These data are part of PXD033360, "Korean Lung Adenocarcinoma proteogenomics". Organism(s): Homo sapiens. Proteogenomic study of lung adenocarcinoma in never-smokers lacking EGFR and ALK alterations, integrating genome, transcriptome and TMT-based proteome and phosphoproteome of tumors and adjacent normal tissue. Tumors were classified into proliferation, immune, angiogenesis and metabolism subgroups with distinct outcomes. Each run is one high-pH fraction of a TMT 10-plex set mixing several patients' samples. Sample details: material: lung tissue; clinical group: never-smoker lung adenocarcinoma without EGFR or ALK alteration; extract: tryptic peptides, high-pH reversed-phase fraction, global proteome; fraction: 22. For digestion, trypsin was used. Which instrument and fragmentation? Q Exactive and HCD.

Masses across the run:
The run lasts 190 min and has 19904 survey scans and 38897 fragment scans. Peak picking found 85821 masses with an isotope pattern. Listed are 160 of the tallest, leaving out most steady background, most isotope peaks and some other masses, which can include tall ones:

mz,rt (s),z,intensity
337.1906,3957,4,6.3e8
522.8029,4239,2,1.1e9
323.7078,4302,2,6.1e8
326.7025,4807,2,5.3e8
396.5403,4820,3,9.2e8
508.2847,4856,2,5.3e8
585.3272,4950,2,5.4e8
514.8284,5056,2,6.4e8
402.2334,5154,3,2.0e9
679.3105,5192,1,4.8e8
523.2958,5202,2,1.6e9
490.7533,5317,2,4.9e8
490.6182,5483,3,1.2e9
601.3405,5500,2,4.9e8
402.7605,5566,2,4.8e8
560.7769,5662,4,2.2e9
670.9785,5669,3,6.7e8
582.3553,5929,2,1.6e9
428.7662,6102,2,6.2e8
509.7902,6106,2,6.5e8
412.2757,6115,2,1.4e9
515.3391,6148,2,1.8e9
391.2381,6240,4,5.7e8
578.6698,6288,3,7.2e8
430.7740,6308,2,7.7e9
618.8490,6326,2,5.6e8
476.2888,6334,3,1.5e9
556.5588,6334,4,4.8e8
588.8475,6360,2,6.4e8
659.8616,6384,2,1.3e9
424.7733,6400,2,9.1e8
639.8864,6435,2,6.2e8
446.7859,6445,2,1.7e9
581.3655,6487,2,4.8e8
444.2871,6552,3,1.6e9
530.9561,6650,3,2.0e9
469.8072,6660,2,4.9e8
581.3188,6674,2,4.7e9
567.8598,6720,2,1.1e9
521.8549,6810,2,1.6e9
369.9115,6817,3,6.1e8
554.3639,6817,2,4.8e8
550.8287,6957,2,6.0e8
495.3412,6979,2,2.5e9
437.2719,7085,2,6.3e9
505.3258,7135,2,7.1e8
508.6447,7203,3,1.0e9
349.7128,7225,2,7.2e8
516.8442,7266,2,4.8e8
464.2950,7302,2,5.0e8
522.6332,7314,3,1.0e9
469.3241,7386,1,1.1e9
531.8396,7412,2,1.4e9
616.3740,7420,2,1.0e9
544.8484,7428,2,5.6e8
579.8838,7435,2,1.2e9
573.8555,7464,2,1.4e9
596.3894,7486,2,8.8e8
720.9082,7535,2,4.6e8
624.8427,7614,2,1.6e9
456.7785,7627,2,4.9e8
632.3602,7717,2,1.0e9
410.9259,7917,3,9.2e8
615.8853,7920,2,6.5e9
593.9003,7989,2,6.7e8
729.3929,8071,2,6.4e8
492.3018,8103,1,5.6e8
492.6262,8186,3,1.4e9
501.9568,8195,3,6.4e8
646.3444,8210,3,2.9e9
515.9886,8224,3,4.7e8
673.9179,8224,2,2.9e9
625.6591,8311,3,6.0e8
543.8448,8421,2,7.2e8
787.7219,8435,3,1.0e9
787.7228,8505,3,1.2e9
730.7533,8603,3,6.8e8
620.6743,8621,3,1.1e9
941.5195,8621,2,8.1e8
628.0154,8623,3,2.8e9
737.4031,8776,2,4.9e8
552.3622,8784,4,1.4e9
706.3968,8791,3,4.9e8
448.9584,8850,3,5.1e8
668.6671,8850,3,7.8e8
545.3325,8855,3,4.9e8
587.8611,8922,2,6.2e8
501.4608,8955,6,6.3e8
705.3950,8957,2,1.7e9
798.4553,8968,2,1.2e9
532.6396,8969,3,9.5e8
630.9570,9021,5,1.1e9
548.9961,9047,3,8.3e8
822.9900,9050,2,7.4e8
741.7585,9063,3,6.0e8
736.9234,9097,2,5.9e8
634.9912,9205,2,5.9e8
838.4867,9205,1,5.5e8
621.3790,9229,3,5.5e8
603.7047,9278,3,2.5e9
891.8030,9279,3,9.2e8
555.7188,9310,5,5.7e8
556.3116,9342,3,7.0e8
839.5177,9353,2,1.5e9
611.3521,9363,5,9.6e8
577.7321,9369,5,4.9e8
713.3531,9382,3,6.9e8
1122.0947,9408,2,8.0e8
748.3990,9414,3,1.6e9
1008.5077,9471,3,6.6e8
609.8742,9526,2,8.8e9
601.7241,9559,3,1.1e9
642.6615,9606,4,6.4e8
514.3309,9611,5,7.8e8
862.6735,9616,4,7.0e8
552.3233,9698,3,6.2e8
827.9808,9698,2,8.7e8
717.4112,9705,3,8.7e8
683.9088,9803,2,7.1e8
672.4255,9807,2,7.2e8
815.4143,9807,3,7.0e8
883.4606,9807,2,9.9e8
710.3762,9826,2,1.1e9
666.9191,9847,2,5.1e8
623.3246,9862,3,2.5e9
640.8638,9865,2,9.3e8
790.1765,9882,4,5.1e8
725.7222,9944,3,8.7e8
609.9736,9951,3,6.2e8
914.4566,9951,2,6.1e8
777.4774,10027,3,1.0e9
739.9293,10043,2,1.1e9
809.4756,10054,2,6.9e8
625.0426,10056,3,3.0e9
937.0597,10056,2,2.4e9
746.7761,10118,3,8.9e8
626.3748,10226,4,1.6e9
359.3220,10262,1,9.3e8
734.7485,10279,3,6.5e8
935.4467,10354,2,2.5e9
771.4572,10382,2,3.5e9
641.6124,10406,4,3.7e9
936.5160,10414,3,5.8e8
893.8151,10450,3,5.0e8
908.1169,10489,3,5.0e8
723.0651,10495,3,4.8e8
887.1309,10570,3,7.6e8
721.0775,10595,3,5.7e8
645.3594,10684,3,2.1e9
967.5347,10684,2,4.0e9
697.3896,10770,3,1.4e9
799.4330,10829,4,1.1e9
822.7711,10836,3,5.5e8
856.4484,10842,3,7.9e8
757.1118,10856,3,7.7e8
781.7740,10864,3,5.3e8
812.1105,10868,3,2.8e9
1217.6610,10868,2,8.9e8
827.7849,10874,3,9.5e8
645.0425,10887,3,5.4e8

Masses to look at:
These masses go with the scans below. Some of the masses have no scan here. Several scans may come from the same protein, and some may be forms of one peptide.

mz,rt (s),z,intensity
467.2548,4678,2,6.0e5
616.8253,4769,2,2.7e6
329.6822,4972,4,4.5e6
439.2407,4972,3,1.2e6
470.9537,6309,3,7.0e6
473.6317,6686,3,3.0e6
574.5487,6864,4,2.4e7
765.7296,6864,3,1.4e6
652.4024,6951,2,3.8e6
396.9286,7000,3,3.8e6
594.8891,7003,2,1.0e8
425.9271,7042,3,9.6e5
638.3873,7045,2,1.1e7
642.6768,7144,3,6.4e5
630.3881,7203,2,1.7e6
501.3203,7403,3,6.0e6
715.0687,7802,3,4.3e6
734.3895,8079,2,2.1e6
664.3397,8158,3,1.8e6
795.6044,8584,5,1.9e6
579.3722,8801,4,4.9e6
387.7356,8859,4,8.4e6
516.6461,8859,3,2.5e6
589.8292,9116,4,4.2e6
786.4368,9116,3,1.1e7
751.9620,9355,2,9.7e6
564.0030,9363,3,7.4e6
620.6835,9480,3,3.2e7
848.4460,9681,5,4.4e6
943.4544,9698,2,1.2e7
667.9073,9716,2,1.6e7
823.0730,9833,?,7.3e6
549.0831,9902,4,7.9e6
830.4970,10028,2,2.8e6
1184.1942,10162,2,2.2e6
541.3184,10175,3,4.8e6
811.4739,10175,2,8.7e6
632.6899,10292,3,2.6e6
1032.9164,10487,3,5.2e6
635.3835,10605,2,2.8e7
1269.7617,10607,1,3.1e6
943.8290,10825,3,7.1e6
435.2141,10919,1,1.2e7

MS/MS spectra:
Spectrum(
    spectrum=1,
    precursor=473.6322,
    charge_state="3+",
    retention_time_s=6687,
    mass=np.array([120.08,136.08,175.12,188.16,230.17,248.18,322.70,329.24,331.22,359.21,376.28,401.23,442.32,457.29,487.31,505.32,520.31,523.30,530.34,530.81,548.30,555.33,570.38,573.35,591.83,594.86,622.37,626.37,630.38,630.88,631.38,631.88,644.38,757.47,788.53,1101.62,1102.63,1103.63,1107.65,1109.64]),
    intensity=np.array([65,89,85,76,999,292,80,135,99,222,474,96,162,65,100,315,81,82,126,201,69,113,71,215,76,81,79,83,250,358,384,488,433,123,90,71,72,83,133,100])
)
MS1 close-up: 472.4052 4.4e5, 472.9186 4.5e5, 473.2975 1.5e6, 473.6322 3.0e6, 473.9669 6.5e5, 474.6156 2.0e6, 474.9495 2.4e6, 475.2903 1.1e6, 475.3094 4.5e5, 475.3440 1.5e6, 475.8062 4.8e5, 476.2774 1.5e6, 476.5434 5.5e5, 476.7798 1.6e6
Peptide: (+229.16)-ELTALREK(+229.16) via the M+1 peak
Estimated probability: 99%
Other possibilities: none
Protein: Microtubule-actin cross-linking factor 1, isoforms 1/2/3/4/5 (MACF1, Q9UPN3)
Peak assignments:
230.17: intact tag
376.28: y1+
644.38: b4+
505.32: y2+
359.21: b1+
573.35: b3+
530.34: y7++
757.47: b5+
555.33: b3-H2O+
487.31: y2-H2O+
331.22: y3++
626.37: b4-H2O+
322.70: y3-NH3++
457.29: b6++

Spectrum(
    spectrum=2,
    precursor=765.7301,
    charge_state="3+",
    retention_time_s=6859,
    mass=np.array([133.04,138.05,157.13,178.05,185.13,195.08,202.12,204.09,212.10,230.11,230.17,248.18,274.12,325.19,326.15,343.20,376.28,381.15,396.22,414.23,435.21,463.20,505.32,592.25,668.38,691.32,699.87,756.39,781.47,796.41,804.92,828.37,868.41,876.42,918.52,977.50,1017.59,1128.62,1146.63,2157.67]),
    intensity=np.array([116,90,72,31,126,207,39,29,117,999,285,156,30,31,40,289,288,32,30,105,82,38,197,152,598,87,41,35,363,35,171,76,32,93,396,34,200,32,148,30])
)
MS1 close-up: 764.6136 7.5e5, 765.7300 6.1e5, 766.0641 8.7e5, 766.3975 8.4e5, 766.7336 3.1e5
Peptide: TQIAIC(+57.02)PNNHEVHIYEK(+229.16)
Estimated probability: 99%
Other possibilities: none
Protein: Actin-related protein 2/3 complex subunit 1B (ARPC1B, O15143)
Peak assignments:
230.11: b2+
668.38: y3+
918.52: y5+
781.47: y4+
343.20: b3+
376.28: y1+
230.17: intact tag
1017.59: y6+
505.32: y2+
804.92: y11++
592.25: int PNNHE
1146.63: y7+
185.13: int IA
212.10: b2-H2O+
133.04: C(cam) immonium
414.23: b4+
876.42: y12-NH3++
691.32: int PNNHEV
157.13: int IA-CO
326.15: int PNN
202.12: a2+
463.20: int PNNH
796.41: y11-NH3++
756.39: y10++
381.15: int NHE
1128.62: y7-H2O+
325.19: b3-H2O+
396.22: b4-H2O+
274.12: int IC(+57.02)

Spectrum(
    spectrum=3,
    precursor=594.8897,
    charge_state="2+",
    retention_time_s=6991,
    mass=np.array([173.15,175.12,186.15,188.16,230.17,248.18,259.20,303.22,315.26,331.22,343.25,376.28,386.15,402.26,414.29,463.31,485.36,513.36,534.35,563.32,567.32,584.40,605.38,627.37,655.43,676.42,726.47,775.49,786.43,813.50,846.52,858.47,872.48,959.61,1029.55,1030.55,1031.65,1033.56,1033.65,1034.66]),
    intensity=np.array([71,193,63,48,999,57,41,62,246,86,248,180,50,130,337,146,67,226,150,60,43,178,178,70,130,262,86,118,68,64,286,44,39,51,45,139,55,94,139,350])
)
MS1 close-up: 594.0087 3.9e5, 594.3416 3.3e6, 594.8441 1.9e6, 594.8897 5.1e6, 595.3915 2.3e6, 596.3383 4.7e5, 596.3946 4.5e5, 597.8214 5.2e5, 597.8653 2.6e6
Peptide: (+229.16)-IAVAAASK(+229.16)
Estimated probability: 99%
Other possibilities: none
Protein: Cellular retinoic acid-binding protein 2 (CRABP2, P29373)
Peak assignments:
230.17: intact tag
414.29: b2+
846.52: y7+
676.42: y5+
343.25: b1+
315.26: a1+
513.36: b3+
376.28: y1+
584.40: b4+
605.38: y4+
534.35: y3+
463.31: y2+
655.43: b5+
775.49: y6+
726.47: b6+
485.36: a3+
813.50: b7+

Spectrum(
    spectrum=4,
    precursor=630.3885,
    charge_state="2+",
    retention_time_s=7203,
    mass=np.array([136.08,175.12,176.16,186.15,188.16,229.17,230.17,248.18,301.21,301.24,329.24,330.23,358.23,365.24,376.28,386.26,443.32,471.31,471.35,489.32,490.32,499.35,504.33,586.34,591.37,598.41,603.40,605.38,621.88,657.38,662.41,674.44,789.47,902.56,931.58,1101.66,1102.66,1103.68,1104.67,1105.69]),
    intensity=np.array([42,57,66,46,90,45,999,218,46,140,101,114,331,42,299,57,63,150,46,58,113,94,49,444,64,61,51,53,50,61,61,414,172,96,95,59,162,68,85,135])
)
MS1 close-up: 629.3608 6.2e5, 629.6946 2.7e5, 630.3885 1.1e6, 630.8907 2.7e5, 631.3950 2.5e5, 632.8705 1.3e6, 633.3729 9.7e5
Peptide: (+229.16)-QLN(+0.98)ALNK(+229.16)
Estimated probability: 99%
Other possibilities: none
Protein: Microtubule-actin cross-linking factor 1, isoforms 1/2/3/4/5 (MACF1, Q9UPN3) (or a close relative)
Peak assignments:
230.17: intact tag
586.34: b3+
674.44: y4+
358.23: b1+
376.28: y1+
789.47: y5+
471.31: b2+
330.23: a1+
490.32: y2+
902.56: y6+
443.32: a2+
657.38: b4+
603.40: y3+
621.88: precursor-NH3++

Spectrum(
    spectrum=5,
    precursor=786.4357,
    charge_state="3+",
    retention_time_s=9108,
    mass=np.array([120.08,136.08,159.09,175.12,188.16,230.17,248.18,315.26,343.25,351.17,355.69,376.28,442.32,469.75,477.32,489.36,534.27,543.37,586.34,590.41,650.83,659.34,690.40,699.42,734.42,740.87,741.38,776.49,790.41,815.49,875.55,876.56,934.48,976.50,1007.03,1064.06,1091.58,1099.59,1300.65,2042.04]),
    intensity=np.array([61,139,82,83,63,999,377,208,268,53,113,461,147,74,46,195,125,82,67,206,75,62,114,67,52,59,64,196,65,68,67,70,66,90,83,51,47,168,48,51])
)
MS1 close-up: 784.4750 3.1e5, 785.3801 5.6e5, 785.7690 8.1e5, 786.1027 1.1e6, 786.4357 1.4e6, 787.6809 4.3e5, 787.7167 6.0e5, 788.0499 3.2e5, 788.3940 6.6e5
Peptide: (+229.16)-IVTC(+57.02)GTDRNAYVWTLK(+229.16) via the M+2 peak
Estimated probability: 99%
Other possibilities: none
Protein: Actin-related protein 2/3 complex subunit 1B (ARPC1B, O15143)
Peak assignments:
230.17: intact tag
376.28: y1+
343.25: b1+
315.26: a1+
590.41: y3+
776.49: y4+
489.36: y2+
442.32: b2+
136.08: Y immonium
690.40: y9++
976.50: b7+
1007.03: y15++
159.09: W immonium
543.37: b3+
650.83: b10-NH3++
876.56: y5+ 13C
875.55: y5+
790.41: b12++
741.38: b11++ 13C
659.34: b10++
740.87: b11++
1300.65: b10-NH3+

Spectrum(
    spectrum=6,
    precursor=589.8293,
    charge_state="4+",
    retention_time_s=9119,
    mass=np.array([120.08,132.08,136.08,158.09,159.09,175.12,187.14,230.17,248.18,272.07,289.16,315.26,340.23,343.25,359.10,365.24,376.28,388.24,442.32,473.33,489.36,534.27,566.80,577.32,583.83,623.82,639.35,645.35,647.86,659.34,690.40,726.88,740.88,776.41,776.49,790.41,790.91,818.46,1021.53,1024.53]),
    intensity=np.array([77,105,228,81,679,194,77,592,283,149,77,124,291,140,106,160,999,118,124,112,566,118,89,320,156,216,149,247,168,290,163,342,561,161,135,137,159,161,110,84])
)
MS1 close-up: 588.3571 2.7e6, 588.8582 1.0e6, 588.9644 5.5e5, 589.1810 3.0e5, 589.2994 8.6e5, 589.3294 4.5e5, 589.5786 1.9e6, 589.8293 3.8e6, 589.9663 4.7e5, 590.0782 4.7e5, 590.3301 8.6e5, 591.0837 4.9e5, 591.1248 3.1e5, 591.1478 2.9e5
Peptide: (+229.16)-IVTC(+57.02)GTDRNAYVWTLK(+229.16) via the M+1 peak
Estimated probability: 99%
Other possibilities: none
Protein: Actin-related protein 2/3 complex subunit 1B (ARPC1B, O15143)
Peak assignments:
376.28: y1+
159.09: W immonium
230.17: intact tag
489.36: y2+
740.88: b11++
659.34: b10++
136.08: Y immonium
623.82: b9++
690.40: y9++
790.91: b12++ 13C
343.25: b1+
790.41: b12++
776.49: y4+
442.32: b2+
315.26: a1+
566.80: b8++

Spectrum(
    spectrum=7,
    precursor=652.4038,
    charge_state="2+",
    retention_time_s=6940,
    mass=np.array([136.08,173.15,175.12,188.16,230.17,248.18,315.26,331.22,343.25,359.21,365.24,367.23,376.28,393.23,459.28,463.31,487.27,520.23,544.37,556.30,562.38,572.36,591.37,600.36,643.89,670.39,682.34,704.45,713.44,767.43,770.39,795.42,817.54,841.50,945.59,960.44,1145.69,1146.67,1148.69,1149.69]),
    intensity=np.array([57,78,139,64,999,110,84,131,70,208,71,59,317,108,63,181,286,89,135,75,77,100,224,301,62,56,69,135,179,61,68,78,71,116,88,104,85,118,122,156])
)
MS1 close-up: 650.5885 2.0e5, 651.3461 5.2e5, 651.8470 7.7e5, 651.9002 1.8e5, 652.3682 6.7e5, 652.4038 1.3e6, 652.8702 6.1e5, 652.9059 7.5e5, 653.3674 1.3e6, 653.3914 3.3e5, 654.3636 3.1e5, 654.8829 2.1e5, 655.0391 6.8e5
Peptide: (+229.16)-EQLIQSK(+229.16)
Estimated probability: 99%
Other possibilities: none
Protein: Microtubule-actin cross-linking factor 1, isoforms 1/2/3/4/5 (MACF1, Q9UPN3)
Peak assignments:
230.17: intact tag
376.28: y1+
600.36: b3+
487.27: b2+
591.37: y3+
359.21: b1+
463.31: y2+
713.44: b4+
704.45: y4+
331.22: a1+
841.50: b5+
572.36: a3+
945.59: y6+
817.54: y5+
459.28: a2+
643.89: precursor-NH3++

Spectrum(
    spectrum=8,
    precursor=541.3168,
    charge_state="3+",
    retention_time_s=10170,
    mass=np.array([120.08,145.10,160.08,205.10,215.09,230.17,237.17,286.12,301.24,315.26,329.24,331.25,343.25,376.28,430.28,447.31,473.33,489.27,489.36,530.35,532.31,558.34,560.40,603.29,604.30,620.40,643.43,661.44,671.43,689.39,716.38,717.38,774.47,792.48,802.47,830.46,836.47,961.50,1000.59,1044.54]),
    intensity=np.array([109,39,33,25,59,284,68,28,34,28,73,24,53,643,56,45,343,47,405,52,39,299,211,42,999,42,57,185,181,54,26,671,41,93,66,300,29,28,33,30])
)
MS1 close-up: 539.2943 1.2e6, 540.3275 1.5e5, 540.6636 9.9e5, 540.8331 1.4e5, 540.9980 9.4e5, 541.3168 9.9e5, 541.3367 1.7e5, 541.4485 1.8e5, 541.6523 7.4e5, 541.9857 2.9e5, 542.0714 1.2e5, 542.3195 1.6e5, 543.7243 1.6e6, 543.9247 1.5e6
Peptide: (+229.16)-VC(+57.02)DLIMTAIK(+229.16)
Estimated probability: 99%
Other possibilities: none
Protein: E3 ubiquitin-protein ligase HUWE1 (HUWE1, Q7Z6Z7)
Peak assignments:
604.30: b3+
717.38: b4+
376.28: y1+
489.36: y2+
830.46: b5+
230.17: intact tag
560.40: y3+
661.44: y4+
792.48: y5+
329.24: b1+
802.47: a5+
643.43: y4-H2O+
689.39: a4+
489.27: b2+
774.47: y5-H2O+
301.24: a1+
1044.54: b7-H2O+
961.50: b6+
Likely also present: (+229.16)-LSQILTDFPK(+229.16), 3+, precursor 540.66. Ions: b2+ 430.28, y2+ 473.33, b3+ 558.34, y3+ 620.40, b4+ 671.43, y5+ 836.47, b7+ 1000.59

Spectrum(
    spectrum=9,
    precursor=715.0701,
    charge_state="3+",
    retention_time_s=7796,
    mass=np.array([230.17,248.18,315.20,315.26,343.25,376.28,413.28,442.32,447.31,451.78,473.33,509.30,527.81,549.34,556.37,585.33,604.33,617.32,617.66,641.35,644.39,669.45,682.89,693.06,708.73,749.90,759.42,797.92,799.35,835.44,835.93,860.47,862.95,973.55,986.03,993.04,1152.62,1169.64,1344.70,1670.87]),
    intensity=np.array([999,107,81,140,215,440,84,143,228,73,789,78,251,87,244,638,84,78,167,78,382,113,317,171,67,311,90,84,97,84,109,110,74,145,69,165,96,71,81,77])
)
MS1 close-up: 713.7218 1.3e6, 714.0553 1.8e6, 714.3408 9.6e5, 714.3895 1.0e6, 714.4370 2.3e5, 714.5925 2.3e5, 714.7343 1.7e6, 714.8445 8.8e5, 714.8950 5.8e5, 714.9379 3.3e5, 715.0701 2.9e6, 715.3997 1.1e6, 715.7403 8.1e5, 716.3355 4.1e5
Peptide: (+229.16)-LVNIRNDDITDGNPK(+229.16) via the M+1 peak
Estimated probability: 99%
Other possibilities: none
Protein: Microtubule-actin cross-linking factor 1, isoforms 1/2/3/4/5 (MACF1, Q9UPN3) (or a close relative)
Peak assignments:
230.17: intact tag
473.33: y2+
585.33: b8++
376.28: y1+
644.39: y4+
749.90: b11++
527.81: b7++
556.37: b3+
343.25: b1+
973.55: y7+
442.32: b2+
315.26: a1+
669.45: b4+
860.47: y6+
835.93: b13++ 13C
1152.62: b8-NH3+
759.42: y5+
413.28: b5++
835.44: b13++
1169.64: b8+
708.73: precursor-H2O+++

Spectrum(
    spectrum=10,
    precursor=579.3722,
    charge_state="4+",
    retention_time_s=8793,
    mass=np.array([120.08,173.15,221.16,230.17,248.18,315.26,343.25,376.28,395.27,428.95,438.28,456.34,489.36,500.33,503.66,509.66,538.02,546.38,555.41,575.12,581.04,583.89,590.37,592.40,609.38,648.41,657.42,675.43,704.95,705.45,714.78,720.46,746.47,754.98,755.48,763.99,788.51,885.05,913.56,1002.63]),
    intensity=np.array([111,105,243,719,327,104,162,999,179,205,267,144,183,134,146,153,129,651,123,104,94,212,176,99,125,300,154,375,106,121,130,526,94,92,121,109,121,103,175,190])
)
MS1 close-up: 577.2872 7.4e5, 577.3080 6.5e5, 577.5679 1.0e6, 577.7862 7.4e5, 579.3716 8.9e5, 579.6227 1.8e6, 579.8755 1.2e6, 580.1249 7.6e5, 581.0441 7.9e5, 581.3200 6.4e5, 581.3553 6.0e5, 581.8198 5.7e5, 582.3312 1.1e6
Peptide: (+229.16)-ILVK(+229.16)RDELTLEGIK(+229.16)
Estimated probability: 99%
Other possibilities: none
Protein: Eukaryotic initiation factor 4A-III (EIF4A3, P38919)
Peak assignments:
376.28: y1+
230.17: intact tag
546.38: y3+
675.43: y4+
648.41: b7-NH3++
438.28: b7+++
583.89: b6-NH3++
489.36: y2+
395.27: b6+++
590.37: b11+++
913.56: b12++
343.25: b1+
657.42: y4-H2O+
509.66: b9+++
456.34: b2+
609.38: b12+++
555.41: b3+
755.48: b9-NH3++
788.51: y5+
705.45: b8-NH3++ 13C
763.99: b9++
704.95: b8-NH3++
575.12: precursor-NH3++++
315.26: a1+
885.05: b11++
592.40: b6++
754.98: b9-H2O++

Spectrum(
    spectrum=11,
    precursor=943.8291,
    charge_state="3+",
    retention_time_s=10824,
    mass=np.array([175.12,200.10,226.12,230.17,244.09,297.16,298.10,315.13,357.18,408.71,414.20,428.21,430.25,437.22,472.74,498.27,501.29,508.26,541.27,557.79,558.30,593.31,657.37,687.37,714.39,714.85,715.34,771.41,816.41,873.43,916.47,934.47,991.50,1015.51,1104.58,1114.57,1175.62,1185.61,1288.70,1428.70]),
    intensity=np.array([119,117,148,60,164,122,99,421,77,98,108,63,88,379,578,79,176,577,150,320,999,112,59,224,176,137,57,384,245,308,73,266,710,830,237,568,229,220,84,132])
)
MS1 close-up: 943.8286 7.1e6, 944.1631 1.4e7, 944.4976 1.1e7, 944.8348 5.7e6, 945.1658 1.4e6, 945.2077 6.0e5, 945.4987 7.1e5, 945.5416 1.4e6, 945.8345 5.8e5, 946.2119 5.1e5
Peptide: (+229.16)-AEAWEGAAVAQDLLALGYGGVPGAASR
Estimated probability: 99%
Other possibilities: none
Protein: Protein FAM98C (FAM98C, Q17RN3)
Peak assignments:
558.30: y6+
1015.51: b8+
991.50: y11+
1114.57: b9+
315.13: int AQD
771.41: y9+
873.43: b6+
934.47: y10+
816.41: b5+
1104.58: y12+
1175.62: y13+
687.37: b4+
1185.61: b10+
714.39: y8+
501.29: b3+
244.09: int QD
541.27: y6-NH3+
226.12: int PGA
1428.70: b12+
297.16: int PGAA
175.12: y1+
200.10: int AQ
414.20: int VAQD
430.25: b2+
1288.70: y14+
357.18: int QDL
916.47: y10-H2O+
428.21: int AQDL
230.17: intact tag
657.37: y7+

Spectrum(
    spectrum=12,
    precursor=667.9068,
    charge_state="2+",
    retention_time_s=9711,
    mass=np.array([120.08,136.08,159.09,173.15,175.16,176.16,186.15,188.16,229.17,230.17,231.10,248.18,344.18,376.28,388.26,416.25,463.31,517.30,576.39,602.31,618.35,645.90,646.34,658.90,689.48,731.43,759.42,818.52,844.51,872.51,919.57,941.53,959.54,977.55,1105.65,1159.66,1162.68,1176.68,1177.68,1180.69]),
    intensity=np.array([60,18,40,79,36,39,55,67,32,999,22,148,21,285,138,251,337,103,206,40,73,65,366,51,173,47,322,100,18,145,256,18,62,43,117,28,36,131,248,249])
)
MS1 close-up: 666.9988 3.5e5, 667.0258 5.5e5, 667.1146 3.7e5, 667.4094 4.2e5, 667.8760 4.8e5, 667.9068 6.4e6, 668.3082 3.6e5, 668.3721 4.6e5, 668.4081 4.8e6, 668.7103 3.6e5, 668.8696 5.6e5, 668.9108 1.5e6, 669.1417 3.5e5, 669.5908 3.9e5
Peptide: (+229.16)-WTELLSK(+229.16)
Estimated probability: 99%
Other possibilities: none
Protein: Microtubule-actin cross-linking factor 1, isoforms 1/2/3/4/5 (MACF1, Q9UPN3)
Peak assignments:
230.17: intact tag
646.34: b3+
463.31: y2+
759.42: b4+
376.28: y1+
919.57: y6+
416.25: b1+
576.39: y3+
689.48: y4+
872.51: b5+
388.26: a1+
517.30: b2+
818.52: y5+
618.35: a3+
959.54: b6+
658.90: precursor-H2O++
731.43: a4+
159.09: W immonium
231.10: int TE
344.18: int TEL
844.51: a5+
941.53: b6-H2O+

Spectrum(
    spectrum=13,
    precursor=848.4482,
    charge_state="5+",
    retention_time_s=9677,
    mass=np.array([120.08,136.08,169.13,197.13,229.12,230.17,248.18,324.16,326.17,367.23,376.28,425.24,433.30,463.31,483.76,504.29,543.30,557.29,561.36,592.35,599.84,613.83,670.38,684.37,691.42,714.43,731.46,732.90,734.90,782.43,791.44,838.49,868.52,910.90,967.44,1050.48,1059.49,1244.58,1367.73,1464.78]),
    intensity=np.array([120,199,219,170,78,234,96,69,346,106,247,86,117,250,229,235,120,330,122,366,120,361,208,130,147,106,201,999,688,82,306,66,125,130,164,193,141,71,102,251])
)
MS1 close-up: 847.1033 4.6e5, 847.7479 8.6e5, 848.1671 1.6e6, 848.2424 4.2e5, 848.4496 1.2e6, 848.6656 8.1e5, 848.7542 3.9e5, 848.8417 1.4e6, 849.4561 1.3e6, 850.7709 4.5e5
Peptide: (+229.16)-HHPLHDFILELYQTGSTEPVEVPPELC(+57.02)HGIQGK(+229.16) via the M+2 peak
Estimated probability: 98%
Other possibilities: none
Protein: 5'-3' exoribonuclease 2 (XRN2, Q9H0D6)
Peak assignments:
732.90: y11++
734.90: b10++
613.83: b8++
326.17: int EPV
557.29: b7++
791.44: b11++
1464.78: y11+
376.28: y1+
504.29: b2+
230.17: intact tag
483.76: b6++
169.13: int PV-CO
670.38: b9++
731.46: y5+
136.08: Y immonium
197.13: int PV
684.37: y10++
868.52: y6+
561.36: y3+
120.08: F immonium
433.30: y2+
714.43: b4+
367.23: b1+
1367.73: y10+
425.24: int PVEV
782.43: y12++
229.12: int VE
324.16: int PPE

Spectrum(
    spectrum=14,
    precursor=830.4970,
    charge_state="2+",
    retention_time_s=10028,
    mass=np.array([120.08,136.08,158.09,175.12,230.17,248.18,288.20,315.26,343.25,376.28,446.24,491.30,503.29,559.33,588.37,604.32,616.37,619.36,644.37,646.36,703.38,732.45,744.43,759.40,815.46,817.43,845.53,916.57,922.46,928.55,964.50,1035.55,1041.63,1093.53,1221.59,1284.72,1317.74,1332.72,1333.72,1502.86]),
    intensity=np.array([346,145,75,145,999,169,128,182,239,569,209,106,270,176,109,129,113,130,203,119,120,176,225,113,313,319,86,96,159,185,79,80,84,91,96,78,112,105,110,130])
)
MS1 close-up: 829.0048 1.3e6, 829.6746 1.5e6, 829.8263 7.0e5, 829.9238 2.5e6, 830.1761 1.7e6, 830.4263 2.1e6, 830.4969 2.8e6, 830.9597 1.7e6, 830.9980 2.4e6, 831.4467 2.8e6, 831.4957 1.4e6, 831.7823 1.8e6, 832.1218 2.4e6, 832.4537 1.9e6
Peptide: (+229.16)-IC(+57.02)IQAILQDK(+229.16)
Estimated probability: 99%
Other possibilities: none
Protein: Transmembrane protein 214 (TMEM214, Q6NUQ4)
Peak assignments:
230.17: intact tag
376.28: y1+
815.46: b5+
503.29: b2+
343.25: b1+
744.43: b4+
928.55: b6+
315.26: a1+
732.45: y4+
619.36: y3+
616.37: b3+
1317.74: y9+
588.37: a3+
491.30: y2+
916.57: y6+
845.53: y5+
1041.63: b7+
1284.72: b9+

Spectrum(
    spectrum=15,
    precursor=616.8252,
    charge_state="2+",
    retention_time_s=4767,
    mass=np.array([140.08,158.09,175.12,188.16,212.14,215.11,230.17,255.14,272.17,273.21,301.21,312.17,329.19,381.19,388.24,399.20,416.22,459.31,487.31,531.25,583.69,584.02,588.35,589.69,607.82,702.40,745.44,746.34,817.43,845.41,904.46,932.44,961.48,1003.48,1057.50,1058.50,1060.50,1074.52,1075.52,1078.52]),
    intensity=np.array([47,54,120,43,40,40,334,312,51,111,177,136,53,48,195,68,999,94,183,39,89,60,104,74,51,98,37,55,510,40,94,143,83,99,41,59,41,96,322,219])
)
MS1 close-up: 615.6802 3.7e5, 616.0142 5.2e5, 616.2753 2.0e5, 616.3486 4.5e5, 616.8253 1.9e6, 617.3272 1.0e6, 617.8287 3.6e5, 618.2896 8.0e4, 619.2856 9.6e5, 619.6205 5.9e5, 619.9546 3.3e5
Peptide: (+229.16)-ASVTNDSGPR
Estimated probability: 99%
Other possibilities: none
Protein: Elongator complex protein 4 (ELP4, Q96EB1)
Peak assignments:
416.22: y4+
817.43: b6+
230.17: intact tag
255.14: y2-NH3+
388.24: b2+
487.31: b3+
301.21: b1+
932.44: y9+
312.17: y3-NH3+
175.12: y1+
273.21: a1+
588.35: b4+
702.40: b5+
459.31: a3+
904.46: b7+
961.48: b8+
399.20: y4-NH3+
746.34: y7+
158.09: y1-NH3+
329.19: y3+
272.17: y2+
607.82: precursor-H2O++
845.41: y8+
531.25: y5+

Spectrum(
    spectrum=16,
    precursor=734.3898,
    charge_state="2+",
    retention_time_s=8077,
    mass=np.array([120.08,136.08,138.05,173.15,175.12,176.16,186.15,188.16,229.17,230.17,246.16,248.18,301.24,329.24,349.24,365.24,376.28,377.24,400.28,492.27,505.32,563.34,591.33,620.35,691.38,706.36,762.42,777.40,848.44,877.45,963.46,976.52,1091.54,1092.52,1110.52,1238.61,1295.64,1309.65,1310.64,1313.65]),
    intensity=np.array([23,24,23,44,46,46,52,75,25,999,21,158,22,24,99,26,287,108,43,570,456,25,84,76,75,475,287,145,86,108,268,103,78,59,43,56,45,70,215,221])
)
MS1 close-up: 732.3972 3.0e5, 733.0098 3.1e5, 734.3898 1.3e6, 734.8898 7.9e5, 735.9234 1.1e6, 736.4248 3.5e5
Peptide: (+229.16)-FDVDAADEK(+229.16)
Estimated probability: 99%
Other possibilities: none
Protein: 5'-3' exoribonuclease 2 (XRN2, Q9H0D6)
Peak assignments:
230.17: intact tag
492.27: b2+
706.36: b4+
505.32: y2+
376.28: y1+
762.42: y5+
963.46: b7+
777.40: b5+
377.24: b1+
877.45: y6+
976.52: y7+
349.24: a1+
848.44: b6+
591.33: b3+
1091.54: y8+
620.35: y3+
691.38: y4+
563.34: a3+
120.08: F immonium

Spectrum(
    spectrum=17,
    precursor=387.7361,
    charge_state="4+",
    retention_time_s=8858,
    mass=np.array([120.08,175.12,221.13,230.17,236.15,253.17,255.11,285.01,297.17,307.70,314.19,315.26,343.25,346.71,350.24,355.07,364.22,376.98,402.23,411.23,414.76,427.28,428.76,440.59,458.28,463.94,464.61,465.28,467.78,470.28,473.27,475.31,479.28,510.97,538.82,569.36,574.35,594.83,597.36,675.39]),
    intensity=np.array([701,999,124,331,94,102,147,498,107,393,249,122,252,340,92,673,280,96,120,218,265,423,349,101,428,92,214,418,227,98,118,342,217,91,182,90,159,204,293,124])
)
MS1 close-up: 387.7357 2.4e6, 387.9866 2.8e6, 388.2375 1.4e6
Peptide: (+229.16)-LDRLETFLRR
Estimated probability: 99%
Other possibilities: none
Protein: Supervillin (SVIL, O95425)
Peak assignments:
175.12: y1+
120.08: F immonium
458.28: b2+
427.28: y3-NH3+
307.70: b3++
428.76: b5++
346.71: y5++
230.17: intact tag
597.36: b3-NH3+
364.22: y8+++
343.25: b1+
314.19: y2-NH3+
467.78: y7++
411.23: y6++
479.28: b6++
594.83: y9-NH3++
574.35: y4-NH3+
675.39: y5-NH3+
315.26: a1+
402.23: y6-H2O++
470.28: b6-H2O++

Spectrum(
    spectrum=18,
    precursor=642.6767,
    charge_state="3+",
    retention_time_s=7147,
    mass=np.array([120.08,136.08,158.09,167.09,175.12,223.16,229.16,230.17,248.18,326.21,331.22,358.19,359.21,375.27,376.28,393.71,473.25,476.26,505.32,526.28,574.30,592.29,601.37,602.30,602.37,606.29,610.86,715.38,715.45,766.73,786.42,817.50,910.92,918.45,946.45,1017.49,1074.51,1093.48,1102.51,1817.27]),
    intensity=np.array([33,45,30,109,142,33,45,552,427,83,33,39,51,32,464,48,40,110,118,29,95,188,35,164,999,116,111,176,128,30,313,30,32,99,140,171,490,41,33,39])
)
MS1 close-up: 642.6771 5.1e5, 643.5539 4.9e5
Peptide: (+229.16)-ENELAC(+57.02)AGHLPEK(+229.16)
Estimated probability: 99%
Other possibilities: none
Protein: KATNB1-like protein 1 (KATNBL1, Q9H079)
Peak assignments:
602.37: y3+
230.17: intact tag
1074.51: b8+
376.28: y1+
786.42: b5+
715.38: b4+
1017.49: b7+
602.30: b3+
946.45: b6+
715.45: y4+
505.32: y2+
606.29: b9++
918.45: a6+
574.30: a3+
359.21: b1+
473.25: b2+
331.22: a1+

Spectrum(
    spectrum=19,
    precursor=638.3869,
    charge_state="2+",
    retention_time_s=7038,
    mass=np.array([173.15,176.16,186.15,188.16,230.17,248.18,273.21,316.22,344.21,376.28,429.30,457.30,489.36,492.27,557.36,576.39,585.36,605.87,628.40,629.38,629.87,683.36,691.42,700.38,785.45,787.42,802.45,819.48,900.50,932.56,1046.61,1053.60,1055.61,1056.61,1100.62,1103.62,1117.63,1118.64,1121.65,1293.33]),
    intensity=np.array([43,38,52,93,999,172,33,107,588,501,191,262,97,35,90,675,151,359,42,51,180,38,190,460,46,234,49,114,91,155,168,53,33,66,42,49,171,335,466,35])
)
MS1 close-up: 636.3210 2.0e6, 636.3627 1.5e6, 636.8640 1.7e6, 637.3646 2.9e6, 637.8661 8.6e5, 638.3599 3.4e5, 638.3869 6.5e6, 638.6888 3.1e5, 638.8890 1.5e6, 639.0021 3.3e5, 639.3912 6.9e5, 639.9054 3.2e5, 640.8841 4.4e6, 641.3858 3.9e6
Peptide: (+229.16)-NLQDSIK(+229.16)
Estimated probability: 99%
Other possibilities: none
Protein: Microtubule-actin cross-linking factor 1, isoforms 1/2/3/4/5 (MACF1, Q9UPN3)
Peak assignments:
230.17: intact tag
576.39: y3+
344.21: b1+
376.28: y1+
700.38: b4+
457.30: b2+
787.42: b5+
429.30: a2+
691.42: y4+
629.87: precursor-NH3++
932.56: y6+
585.36: b3+
819.48: y5+
316.22: a1+
489.36: y2+
900.50: b6+
557.36: a3+
629.38: precursor-H2O++
802.45: y5-NH3+
683.36: b4-NH3+

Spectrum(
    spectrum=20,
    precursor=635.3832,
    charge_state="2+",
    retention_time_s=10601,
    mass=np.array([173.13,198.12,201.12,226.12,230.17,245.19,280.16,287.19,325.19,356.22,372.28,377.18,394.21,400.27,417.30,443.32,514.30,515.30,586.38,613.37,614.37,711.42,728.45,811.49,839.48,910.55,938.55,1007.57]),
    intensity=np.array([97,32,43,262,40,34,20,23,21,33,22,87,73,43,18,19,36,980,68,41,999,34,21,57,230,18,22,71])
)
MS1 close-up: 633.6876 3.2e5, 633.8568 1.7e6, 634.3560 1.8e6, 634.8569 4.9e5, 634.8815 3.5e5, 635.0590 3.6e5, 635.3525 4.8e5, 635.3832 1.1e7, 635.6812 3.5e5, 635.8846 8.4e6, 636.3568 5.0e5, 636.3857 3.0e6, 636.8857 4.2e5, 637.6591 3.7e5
Peptide: (+229.16)-GLDVPQVSLI
Estimated probability: 99%
Other possibilities: none
Protein: Eukaryotic initiation factor 4A-III (EIF4A3, P38919)
Peak assignments:
614.37: b4+
515.30: b3+
226.12: int PQ
839.48: b6+
173.13: int SL-CO
1007.57: b8-H2O+
586.38: a4+
811.49: a6+
400.27: b2+
201.12: int SL
230.17: intact tag
245.19: y2+
711.42: b5+
198.12: int PQ-CO
287.19: b1+
938.55: b7+
372.28: a2+
325.19: int VPQ
910.55: a7+

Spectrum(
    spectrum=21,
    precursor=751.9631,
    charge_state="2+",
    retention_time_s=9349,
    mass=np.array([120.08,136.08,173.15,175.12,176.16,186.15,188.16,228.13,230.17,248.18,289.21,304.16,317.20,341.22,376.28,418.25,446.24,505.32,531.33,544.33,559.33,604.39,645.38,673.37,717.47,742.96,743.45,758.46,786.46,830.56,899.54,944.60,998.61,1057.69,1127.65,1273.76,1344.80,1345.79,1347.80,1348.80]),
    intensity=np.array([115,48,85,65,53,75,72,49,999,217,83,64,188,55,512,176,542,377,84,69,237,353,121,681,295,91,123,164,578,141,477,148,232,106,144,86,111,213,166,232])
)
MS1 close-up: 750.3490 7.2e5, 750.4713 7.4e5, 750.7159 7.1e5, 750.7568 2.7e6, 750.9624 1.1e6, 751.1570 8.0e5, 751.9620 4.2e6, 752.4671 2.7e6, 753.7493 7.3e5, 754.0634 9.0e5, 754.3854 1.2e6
Peptide: (+229.16)-SELNLLVEK(+229.16)
Estimated probability: 99%
Other possibilities: none
Protein: Microtubule-actin cross-linking factor 1, isoforms 1/2/3/4/5 (MACF1, Q9UPN3)
Peak assignments:
230.17: intact tag
673.37: b4+
786.46: b5+
446.24: b2+
376.28: y1+
899.54: b6+
505.32: y2+
604.39: y3+
717.47: y4+
559.33: b3+
998.61: b7+
317.20: b1+
418.25: a2+
758.46: a5+
944.60: y6+
1127.65: b8+
830.56: y5+
743.45: precursor-NH3++
645.38: a4+
1057.69: y7+
742.96: precursor-H2O++
531.33: a3+
289.21: a1+
341.22: int LNL
228.13: int LN

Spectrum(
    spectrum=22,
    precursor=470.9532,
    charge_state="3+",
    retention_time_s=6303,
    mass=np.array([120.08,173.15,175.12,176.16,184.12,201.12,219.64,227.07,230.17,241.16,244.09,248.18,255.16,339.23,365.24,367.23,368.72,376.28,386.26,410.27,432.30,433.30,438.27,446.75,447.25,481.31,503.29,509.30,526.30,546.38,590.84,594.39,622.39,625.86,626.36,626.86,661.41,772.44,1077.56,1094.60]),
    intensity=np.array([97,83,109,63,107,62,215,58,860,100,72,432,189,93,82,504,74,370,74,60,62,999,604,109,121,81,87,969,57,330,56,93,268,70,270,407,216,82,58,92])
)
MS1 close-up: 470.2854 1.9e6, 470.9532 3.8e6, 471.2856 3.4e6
Peptide: (+229.16)-HAALQDIGK(+229.16)
Estimated probability: 99%
Other possibilities: none
Protein: RNA-binding protein NOB1 (NOB1, Q9ULX3)
Peak assignments:
433.30: y2+
509.30: b3+
230.17: intact tag
438.27: b2+
367.23: b1+
376.28: y1+
546.38: y3+
622.39: b4+
661.41: y4+
219.64: b2++
255.16: b3++
184.12: b1++
594.39: a4+
339.23: a1+
772.44: y5-NH3+
481.31: a3+
244.09: int QD
410.27: a2+

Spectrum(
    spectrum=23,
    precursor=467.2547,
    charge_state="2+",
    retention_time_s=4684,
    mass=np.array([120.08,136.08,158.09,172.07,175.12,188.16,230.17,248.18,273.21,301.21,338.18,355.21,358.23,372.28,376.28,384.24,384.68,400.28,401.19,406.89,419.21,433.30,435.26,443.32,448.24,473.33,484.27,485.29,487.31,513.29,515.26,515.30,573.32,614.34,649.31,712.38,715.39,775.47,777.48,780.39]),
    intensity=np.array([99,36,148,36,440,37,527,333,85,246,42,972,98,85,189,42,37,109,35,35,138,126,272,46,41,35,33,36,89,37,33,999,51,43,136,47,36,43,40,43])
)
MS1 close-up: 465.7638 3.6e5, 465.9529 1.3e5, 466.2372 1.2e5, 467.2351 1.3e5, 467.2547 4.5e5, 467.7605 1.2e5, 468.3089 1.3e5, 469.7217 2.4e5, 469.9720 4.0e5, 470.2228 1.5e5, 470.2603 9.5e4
Peptide: no peptide assigned

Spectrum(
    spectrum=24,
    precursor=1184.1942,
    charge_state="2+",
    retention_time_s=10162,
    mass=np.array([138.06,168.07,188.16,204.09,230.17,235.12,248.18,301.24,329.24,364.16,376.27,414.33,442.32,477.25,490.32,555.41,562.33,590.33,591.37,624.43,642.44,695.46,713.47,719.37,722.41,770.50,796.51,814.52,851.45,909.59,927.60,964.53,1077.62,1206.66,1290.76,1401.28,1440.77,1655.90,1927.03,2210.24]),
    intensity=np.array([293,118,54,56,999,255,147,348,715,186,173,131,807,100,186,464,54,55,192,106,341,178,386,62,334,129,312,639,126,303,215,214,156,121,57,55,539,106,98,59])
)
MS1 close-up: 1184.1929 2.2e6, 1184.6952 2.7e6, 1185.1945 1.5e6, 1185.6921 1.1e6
Peptide: (+229.16)-VLISATLPHEILEMTNK(+229.16)
Estimated probability: 99%
Other possibilities: none
Protein: Eukaryotic initiation factor 4A-III (EIF4A3, P38919)
Peak assignments:
230.17: intact tag
442.32: b2+
329.24: b1+
814.52: b6+
1440.77: y10+
555.41: b3+
713.47: b5+
301.24: a1+
642.44: b4+
722.41: y4+
796.51: b6-H2O+
909.59: b7-H2O+
235.12: int PH
927.60: b7+
964.53: y6+
591.37: y3+
490.32: y2+
364.16: int PHE
695.46: b5-H2O+
376.27: y1+
1077.62: y7+
414.33: a2+
851.45: y5+
1206.66: y8+
624.43: b4-H2O+
477.25: int LPHE
719.37: int PHEILE
1290.76: b10+
590.33: int PHEIL

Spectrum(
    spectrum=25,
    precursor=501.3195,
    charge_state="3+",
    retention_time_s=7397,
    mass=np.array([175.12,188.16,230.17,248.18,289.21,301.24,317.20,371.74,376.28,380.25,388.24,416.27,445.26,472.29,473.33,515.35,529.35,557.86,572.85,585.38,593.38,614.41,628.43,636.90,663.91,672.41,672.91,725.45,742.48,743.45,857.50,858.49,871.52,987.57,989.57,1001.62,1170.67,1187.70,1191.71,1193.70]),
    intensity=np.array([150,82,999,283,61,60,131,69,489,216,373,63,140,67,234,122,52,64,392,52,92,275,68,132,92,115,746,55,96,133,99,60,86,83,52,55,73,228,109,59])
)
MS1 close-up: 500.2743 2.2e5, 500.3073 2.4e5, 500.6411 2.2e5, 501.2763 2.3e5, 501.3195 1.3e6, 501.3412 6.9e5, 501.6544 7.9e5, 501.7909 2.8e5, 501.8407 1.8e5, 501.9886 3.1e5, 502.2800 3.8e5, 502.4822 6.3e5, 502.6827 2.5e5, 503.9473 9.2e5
Peptide: (+229.16)-SAIIENLRK(+229.16)
Estimated probability: 99%
Other possibilities: none
Protein: Collagen alpha-5(VI) chain (COL6A5, A8TX70)
Peak assignments:
230.17: intact tag
376.28: y1+
388.24: b2+
614.41: b4+
473.33: a3+
380.25: y4++
743.45: b5+
317.20: b1+
515.35: y2-NH3+
857.50: b6+
742.48: y4-NH3+
593.38: y8++
871.52: y5-NH3+
371.74: y4-NH3++
628.43: y3-NH3+
557.86: y7++
289.21: a1+
725.45: b5-H2O+
1001.62: y6+

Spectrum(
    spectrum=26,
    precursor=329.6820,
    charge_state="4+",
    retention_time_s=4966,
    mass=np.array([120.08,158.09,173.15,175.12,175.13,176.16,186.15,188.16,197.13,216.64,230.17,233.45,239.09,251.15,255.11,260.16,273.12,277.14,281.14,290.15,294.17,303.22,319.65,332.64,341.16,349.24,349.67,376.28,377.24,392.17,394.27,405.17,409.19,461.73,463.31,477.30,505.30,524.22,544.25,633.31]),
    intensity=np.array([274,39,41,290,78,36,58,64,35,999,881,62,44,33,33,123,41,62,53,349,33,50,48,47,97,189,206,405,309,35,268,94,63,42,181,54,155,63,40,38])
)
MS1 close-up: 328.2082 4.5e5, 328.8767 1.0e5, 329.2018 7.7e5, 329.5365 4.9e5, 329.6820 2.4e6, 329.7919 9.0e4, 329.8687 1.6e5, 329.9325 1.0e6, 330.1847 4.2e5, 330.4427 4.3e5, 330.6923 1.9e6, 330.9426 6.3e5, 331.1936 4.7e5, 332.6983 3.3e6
Peptide: (+229.16)-FQIHRDDR
Estimated probability: 99%
Other possibilities: none
Protein: E3 ubiquitin-protein ligase HUWE1 (HUWE1, Q7Z6Z7)
Peak assignments:
230.17: intact tag
290.15: y2+
377.24: b1+
175.12: y1+
120.08: F immonium
349.67: y5++
349.24: a1+
505.30: b2+
341.16: y5-NH3++
405.17: y3+
409.19: int HRD
524.22: int HRDD
233.45: y5+++
477.30: a2+
281.14: y4++
461.73: y7-NH3++
273.12: y2-NH3+
544.25: y4-NH3+
158.09: y1-NH3+

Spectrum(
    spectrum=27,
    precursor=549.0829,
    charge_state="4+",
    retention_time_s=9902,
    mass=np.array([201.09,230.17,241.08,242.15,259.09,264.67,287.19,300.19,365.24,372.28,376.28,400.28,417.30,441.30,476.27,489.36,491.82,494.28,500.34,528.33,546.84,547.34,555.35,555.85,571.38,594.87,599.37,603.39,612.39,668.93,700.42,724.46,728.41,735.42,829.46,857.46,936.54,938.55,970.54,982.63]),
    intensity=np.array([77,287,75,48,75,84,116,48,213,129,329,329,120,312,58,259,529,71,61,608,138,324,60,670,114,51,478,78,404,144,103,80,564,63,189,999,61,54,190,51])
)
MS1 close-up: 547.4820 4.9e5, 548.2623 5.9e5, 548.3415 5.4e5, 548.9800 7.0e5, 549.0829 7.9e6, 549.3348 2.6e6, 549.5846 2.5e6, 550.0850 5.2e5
Peptide: (+229.16)-ELLLGLLELIEEPS(-18.01)GK(+229.16)
Estimated probability: 40%
Other possibilities: none
Protein: Glomulin (GLMN, Q92990), if the peptide is right
Peak assignments:
857.46: y6+
728.41: y5+
599.37: y4+
376.28: y1+
230.17: intact tag
970.54: y7+
300.19: y4++

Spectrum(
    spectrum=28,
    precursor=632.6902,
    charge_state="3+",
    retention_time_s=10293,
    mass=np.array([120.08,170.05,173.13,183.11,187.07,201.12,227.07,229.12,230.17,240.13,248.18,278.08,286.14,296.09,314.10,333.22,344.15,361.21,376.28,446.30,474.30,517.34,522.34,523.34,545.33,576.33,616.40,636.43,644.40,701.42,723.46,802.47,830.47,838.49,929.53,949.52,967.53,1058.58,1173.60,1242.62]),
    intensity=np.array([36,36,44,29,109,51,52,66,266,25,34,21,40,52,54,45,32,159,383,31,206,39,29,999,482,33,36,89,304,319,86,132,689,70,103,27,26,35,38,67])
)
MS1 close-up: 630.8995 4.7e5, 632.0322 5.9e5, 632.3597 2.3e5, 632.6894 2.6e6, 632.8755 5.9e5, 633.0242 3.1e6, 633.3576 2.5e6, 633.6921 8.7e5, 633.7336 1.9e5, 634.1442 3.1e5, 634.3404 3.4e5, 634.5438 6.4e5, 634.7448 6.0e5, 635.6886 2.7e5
Peptide: (+229.16)-MLAVGEVEDSIFK(+229.16)
Estimated probability: 99%
Other possibilities: none
Protein: 5'-3' exoribonuclease 2 (XRN2, Q9H0D6)
Peak assignments:
523.34: y2+
830.47: b6+
545.33: b3+
376.28: y1+
701.42: b5+
644.40: b4+
230.17: intact tag
474.30: b2+
361.21: b1+
802.47: a6+
187.07: int GE
929.53: b7+
636.43: y3+
723.46: y4+
838.49: y5+
1242.62: b10-H2O+
229.12: int EV
201.12: int SI
333.22: a1+
173.13: int SI-CO
286.14: int VGE
517.34: a3+
1173.60: b9+
616.40: a4+
120.08: F immonium
1058.58: b8+
344.15: int VED
446.30: a2+
183.11: int SI-H2O
949.52: y6-H2O+
967.53: y6+

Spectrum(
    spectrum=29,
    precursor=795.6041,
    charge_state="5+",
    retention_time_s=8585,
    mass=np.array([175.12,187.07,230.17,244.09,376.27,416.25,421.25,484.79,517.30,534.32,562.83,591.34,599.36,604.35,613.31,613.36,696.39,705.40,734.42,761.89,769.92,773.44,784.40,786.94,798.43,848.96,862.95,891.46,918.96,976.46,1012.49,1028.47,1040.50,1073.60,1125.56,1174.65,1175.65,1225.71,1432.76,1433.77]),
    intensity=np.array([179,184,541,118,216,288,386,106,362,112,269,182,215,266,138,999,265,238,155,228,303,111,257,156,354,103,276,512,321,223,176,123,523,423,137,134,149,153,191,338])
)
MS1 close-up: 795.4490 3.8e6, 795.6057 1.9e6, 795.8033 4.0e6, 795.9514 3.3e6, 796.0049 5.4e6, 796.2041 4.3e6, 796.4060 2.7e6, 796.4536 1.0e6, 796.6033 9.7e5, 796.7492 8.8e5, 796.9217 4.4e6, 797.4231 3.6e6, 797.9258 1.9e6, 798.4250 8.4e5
Peptide: (+229.16)-GIREPVSVGTPSEGEGLGADGQEHK(+229.16)EDTFDVFR
Estimated probability: 99%
Other possibilities: none
Protein: SURP and G-patch domain-containing protein 2 (SUGP2, Q8IX01)
Peak assignments:
613.36: b10++
230.17: intact tag
1040.50: y16++
891.46: b16++
421.25: y3+
798.43: b14++
918.96: y13++
769.92: b13++
862.95: b15++
562.83: b9++
604.35: b10-H2O++
696.39: b12-H2O++
784.40: y6+
705.40: b12++
761.89: y10++
976.46: y14++
187.07: int EG
175.12: y1+
1225.71: b10+
1125.56: y18++
1028.47: y8+
244.09: int GEG
534.32: b8++
484.79: b7++

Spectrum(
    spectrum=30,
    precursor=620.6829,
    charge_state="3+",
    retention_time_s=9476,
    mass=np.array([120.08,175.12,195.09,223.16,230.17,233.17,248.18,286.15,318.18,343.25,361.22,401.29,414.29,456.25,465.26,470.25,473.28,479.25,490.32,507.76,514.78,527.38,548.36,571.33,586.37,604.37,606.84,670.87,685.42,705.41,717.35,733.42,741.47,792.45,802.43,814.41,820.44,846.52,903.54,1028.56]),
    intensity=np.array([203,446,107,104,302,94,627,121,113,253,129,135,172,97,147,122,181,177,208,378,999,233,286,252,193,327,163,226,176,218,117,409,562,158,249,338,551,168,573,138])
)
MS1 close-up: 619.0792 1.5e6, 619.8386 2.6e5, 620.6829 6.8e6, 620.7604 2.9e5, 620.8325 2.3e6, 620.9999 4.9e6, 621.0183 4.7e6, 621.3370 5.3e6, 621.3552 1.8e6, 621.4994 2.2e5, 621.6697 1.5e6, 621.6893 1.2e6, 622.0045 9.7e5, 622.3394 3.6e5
Peptide: (+229.16)-LFNESHGIFLGLQR
Estimated probability: 99%
Other possibilities: none
Protein: Nuclear pore complex protein Nup85 (NUP85, Q9BW27)
Peak assignments:
903.54: y8+
820.44: b5+
175.12: y1+
507.76: b7++
604.37: b3+
230.17: intact tag
343.25: b1+
802.43: b5-H2O+
490.32: b2+
120.08: F immonium
586.37: y5+
473.28: y4+
479.25: b6++
846.52: y7+
792.45: a5+
470.25: b6-H2O++
286.15: y2-NH3+
318.18: int GIF
195.09: int HG
456.25: y4-NH3+

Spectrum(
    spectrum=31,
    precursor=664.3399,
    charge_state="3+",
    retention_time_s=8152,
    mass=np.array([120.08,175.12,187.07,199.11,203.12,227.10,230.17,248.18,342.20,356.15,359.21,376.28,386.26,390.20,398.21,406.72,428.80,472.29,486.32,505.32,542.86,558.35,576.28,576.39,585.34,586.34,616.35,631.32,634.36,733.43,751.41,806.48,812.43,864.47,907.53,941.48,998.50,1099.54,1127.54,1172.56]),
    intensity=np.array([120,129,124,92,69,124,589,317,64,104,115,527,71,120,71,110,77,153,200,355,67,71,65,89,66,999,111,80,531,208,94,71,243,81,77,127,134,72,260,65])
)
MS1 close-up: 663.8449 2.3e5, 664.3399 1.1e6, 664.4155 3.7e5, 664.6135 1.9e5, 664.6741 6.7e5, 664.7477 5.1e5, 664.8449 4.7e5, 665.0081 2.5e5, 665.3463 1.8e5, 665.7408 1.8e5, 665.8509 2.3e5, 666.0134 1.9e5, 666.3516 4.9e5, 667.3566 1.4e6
Peptide: (+229.16)-ELNPEEGEMVEEK(+229.16)
Estimated probability: 99%
Other possibilities: none
Protein: Microtubule-actin cross-linking factor 1, isoforms 1/2/3/4/5 (MACF1, Q9UPN3)
Peak assignments:
586.34: b3+
230.17: intact tag
634.36: y3+
376.28: y1+
505.32: y2+
1127.54: b8+
812.43: b5+
733.43: y4+
472.29: b2+
998.50: b7+
941.48: b6+
227.10: int PE
187.07: int EG
359.21: b1+
616.35: y3-H2O+
356.15: int PEE
199.11: int PE-CO
864.47: y5+
1099.54: a8+
558.35: a3+

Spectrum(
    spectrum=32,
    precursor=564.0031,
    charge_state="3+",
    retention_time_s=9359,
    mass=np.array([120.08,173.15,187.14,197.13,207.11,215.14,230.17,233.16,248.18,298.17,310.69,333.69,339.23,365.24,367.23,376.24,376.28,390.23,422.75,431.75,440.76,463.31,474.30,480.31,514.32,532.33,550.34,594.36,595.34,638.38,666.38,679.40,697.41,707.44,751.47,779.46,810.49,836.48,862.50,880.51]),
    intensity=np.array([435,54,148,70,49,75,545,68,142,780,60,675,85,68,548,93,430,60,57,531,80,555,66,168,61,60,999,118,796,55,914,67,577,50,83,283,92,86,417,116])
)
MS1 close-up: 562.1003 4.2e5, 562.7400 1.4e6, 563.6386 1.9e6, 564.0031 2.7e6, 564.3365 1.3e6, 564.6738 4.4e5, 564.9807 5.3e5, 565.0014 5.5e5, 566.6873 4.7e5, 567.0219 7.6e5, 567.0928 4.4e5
Peptide: (+229.16)-HLDALTLFSSK(+229.16)
Estimated probability: 99%
Other possibilities: none
Protein: Microtubule-actin cross-linking factor 1, isoforms 1/2/3/4/5 (MACF1, Q9UPN3)
Peak assignments:
550.34: y3+
666.38: b4+
595.34: b3+
298.17: b3++
333.69: b4++
697.41: y4+
463.31: y2+
367.23: b1+
230.17: intact tag
431.75: b6-H2O++
120.08: F immonium
376.28: y1+
862.50: b6-H2O+
779.46: b5+
480.31: b2+
187.14: int LT-CO
880.51: b6+
810.49: y5+
339.23: a1+
751.47: a5+
440.76: b6++
215.14: int LT
197.13: int LT-H2O
679.40: y4-H2O+
532.33: y3-H2O+
390.23: b5++
638.38: a4+

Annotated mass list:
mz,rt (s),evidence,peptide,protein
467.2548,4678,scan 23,unlabelled,-
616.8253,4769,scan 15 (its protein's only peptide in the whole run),(+229.16)-ASVTNDSGPR,ELP4 (rests on one peptide)
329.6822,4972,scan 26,(+229.16)-FQIHRDDR,HUWE1
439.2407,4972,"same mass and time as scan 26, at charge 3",(+229.16)-FQIHRDDR,HUWE1
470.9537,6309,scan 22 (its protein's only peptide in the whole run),(+229.16)-HAALQDIGK(+229.16),NOB1 (rests on one peptide)
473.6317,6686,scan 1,(+229.16)-ELTALREK(+229.16) via the M+1 peak,MACF1
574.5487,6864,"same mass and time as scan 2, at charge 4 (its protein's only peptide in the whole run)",TQIAIC(+57.02)PNNHEVHIYEK(+229.16),ARPC1B (rests on one peptide)
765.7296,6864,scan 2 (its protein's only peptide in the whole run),TQIAIC(+57.02)PNNHEVHIYEK(+229.16),ARPC1B (rests on one peptide)
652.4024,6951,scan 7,(+229.16)-EQLIQSK(+229.16),MACF1
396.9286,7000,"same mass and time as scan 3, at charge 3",(+229.16)-IAVAAASK(+229.16),CRABP2
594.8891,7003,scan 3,(+229.16)-IAVAAASK(+229.16),CRABP2
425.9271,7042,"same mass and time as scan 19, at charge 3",(+229.16)-NLQDSIK(+229.16),MACF1
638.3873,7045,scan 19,(+229.16)-NLQDSIK(+229.16),MACF1
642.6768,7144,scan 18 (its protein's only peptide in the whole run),(+229.16)-ENELAC(+57.02)AGHLPEK(+229.16),KATNBL1 (rests on one peptide)
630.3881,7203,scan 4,(+229.16)-QLN(+0.98)ALNK(+229.16),MACF1 (or a close relative)
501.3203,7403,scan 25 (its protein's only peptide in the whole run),(+229.16)-SAIIENLRK(+229.16),COL6A5 (rests on one peptide)
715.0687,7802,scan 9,(+229.16)-LVNIRNDDITDGNPK(+229.16) via the M+1 peak,MACF1 (or a close relative)
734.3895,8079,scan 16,(+229.16)-FDVDAADEK(+229.16),XRN2
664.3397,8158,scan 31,(+229.16)-ELNPEEGEMVEEK(+229.16),MACF1
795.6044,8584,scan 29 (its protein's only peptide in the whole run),(+229.16)-GIREPVSVGTPSEGEGLGADGQEHK(+229.16)EDTFDVFR,SUGP2 (rests on one peptide)
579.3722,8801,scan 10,(+229.16)-ILVK(+229.16)RDELTLEGIK(+229.16),EIF4A3
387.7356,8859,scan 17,(+229.16)-LDRLETFLRR,SVIL
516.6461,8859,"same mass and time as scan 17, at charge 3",(+229.16)-LDRLETFLRR,SVIL
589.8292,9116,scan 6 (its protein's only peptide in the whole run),(+229.16)-IVTC(+57.02)GTDRNAYVWTLK(+229.16) via the M+1 peak,ARPC1B (rests on one peptide)
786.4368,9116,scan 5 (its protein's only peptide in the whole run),(+229.16)-IVTC(+57.02)GTDRNAYVWTLK(+229.16) via the M+2 peak,ARPC1B (rests on one peptide)
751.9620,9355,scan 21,(+229.16)-SELNLLVEK(+229.16),MACF1
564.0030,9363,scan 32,(+229.16)-HLDALTLFSSK(+229.16),MACF1
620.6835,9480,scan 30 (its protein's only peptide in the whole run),(+229.16)-LFNESHGIFLGLQR,NUP85 (rests on one peptide)
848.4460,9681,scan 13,(+229.16)-HHPLHDFILELYQTGSTEPVEVPPELC(+57.02)HGIQGK(+229.16) via the M+2 peak,XRN2
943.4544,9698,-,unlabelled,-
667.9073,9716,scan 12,(+229.16)-WTELLSK(+229.16),MACF1
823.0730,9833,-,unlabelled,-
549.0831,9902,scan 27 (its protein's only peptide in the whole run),(+229.16)-ELLLGLLELIEEPS(-18.01)GK(+229.16) (only a guess),"GLMN, if the peptide is right (rests on one peptide)"
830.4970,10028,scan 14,(+229.16)-IC(+57.02)IQAILQDK(+229.16),TMEM214
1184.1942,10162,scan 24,(+229.16)-VLISATLPHEILEMTNK(+229.16),EIF4A3
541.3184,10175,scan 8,(+229.16)-VC(+57.02)DLIMTAIK(+229.16),HUWE1
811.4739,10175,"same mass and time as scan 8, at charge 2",(+229.16)-VC(+57.02)DLIMTAIK(+229.16),HUWE1
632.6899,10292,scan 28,(+229.16)-MLAVGEVEDSIFK(+229.16),XRN2
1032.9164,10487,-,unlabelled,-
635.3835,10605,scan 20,(+229.16)-GLDVPQVSLI,EIF4A3
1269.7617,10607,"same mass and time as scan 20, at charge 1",(+229.16)-GLDVPQVSLI,EIF4A3
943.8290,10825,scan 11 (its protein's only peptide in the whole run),(+229.16)-AEAWEGAAVAQDLLALGYGGVPGAASR,FAM98C (rests on one peptide)
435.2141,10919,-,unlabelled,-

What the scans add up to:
- Scans 1, 4, 7, 9, 12, 19, 21, 31 and 32: 9 peptides of Microtubule-actin cross-linking factor 1, isoforms 1/2/3/4/5 (MACF1, Q9UPN3). These scans cover residues 153-167, 804-810, 836-842, 1133-1141, 1510-1516, 3062-3072, 3695-3702, 5434-5440 and 5849-5861 of its 7388 residues. 2 of the peptides could also come from a close relative.
- Scans 2, 5 and 6: 2 peptides of Actin-related protein 2/3 complex subunit 1B (ARPC1B, O15143). These scans cover residues 21-37 and 67-82 of its 372 residues.
- Scans 8 and 26: 2 peptides of E3 ubiquitin-protein ligase HUWE1 (HUWE1, Q7Z6Z7). These scans cover residues 1461-1470 and 4323-4330 of its 4374 residues.
- Scans 10, 20 and 24: 3 peptides of Eukaryotic initiation factor 4A-III (EIF4A3, P38919). These scans cover residues 215-231, 239-252 and 340-349 of its 411 residues.
- Scans 13, 16 and 28: 3 peptides of 5'-3' exoribonuclease 2 (XRN2, Q9H0D6). These scans cover residues 393-405, 525-533 and 689-721 of its 950 residues.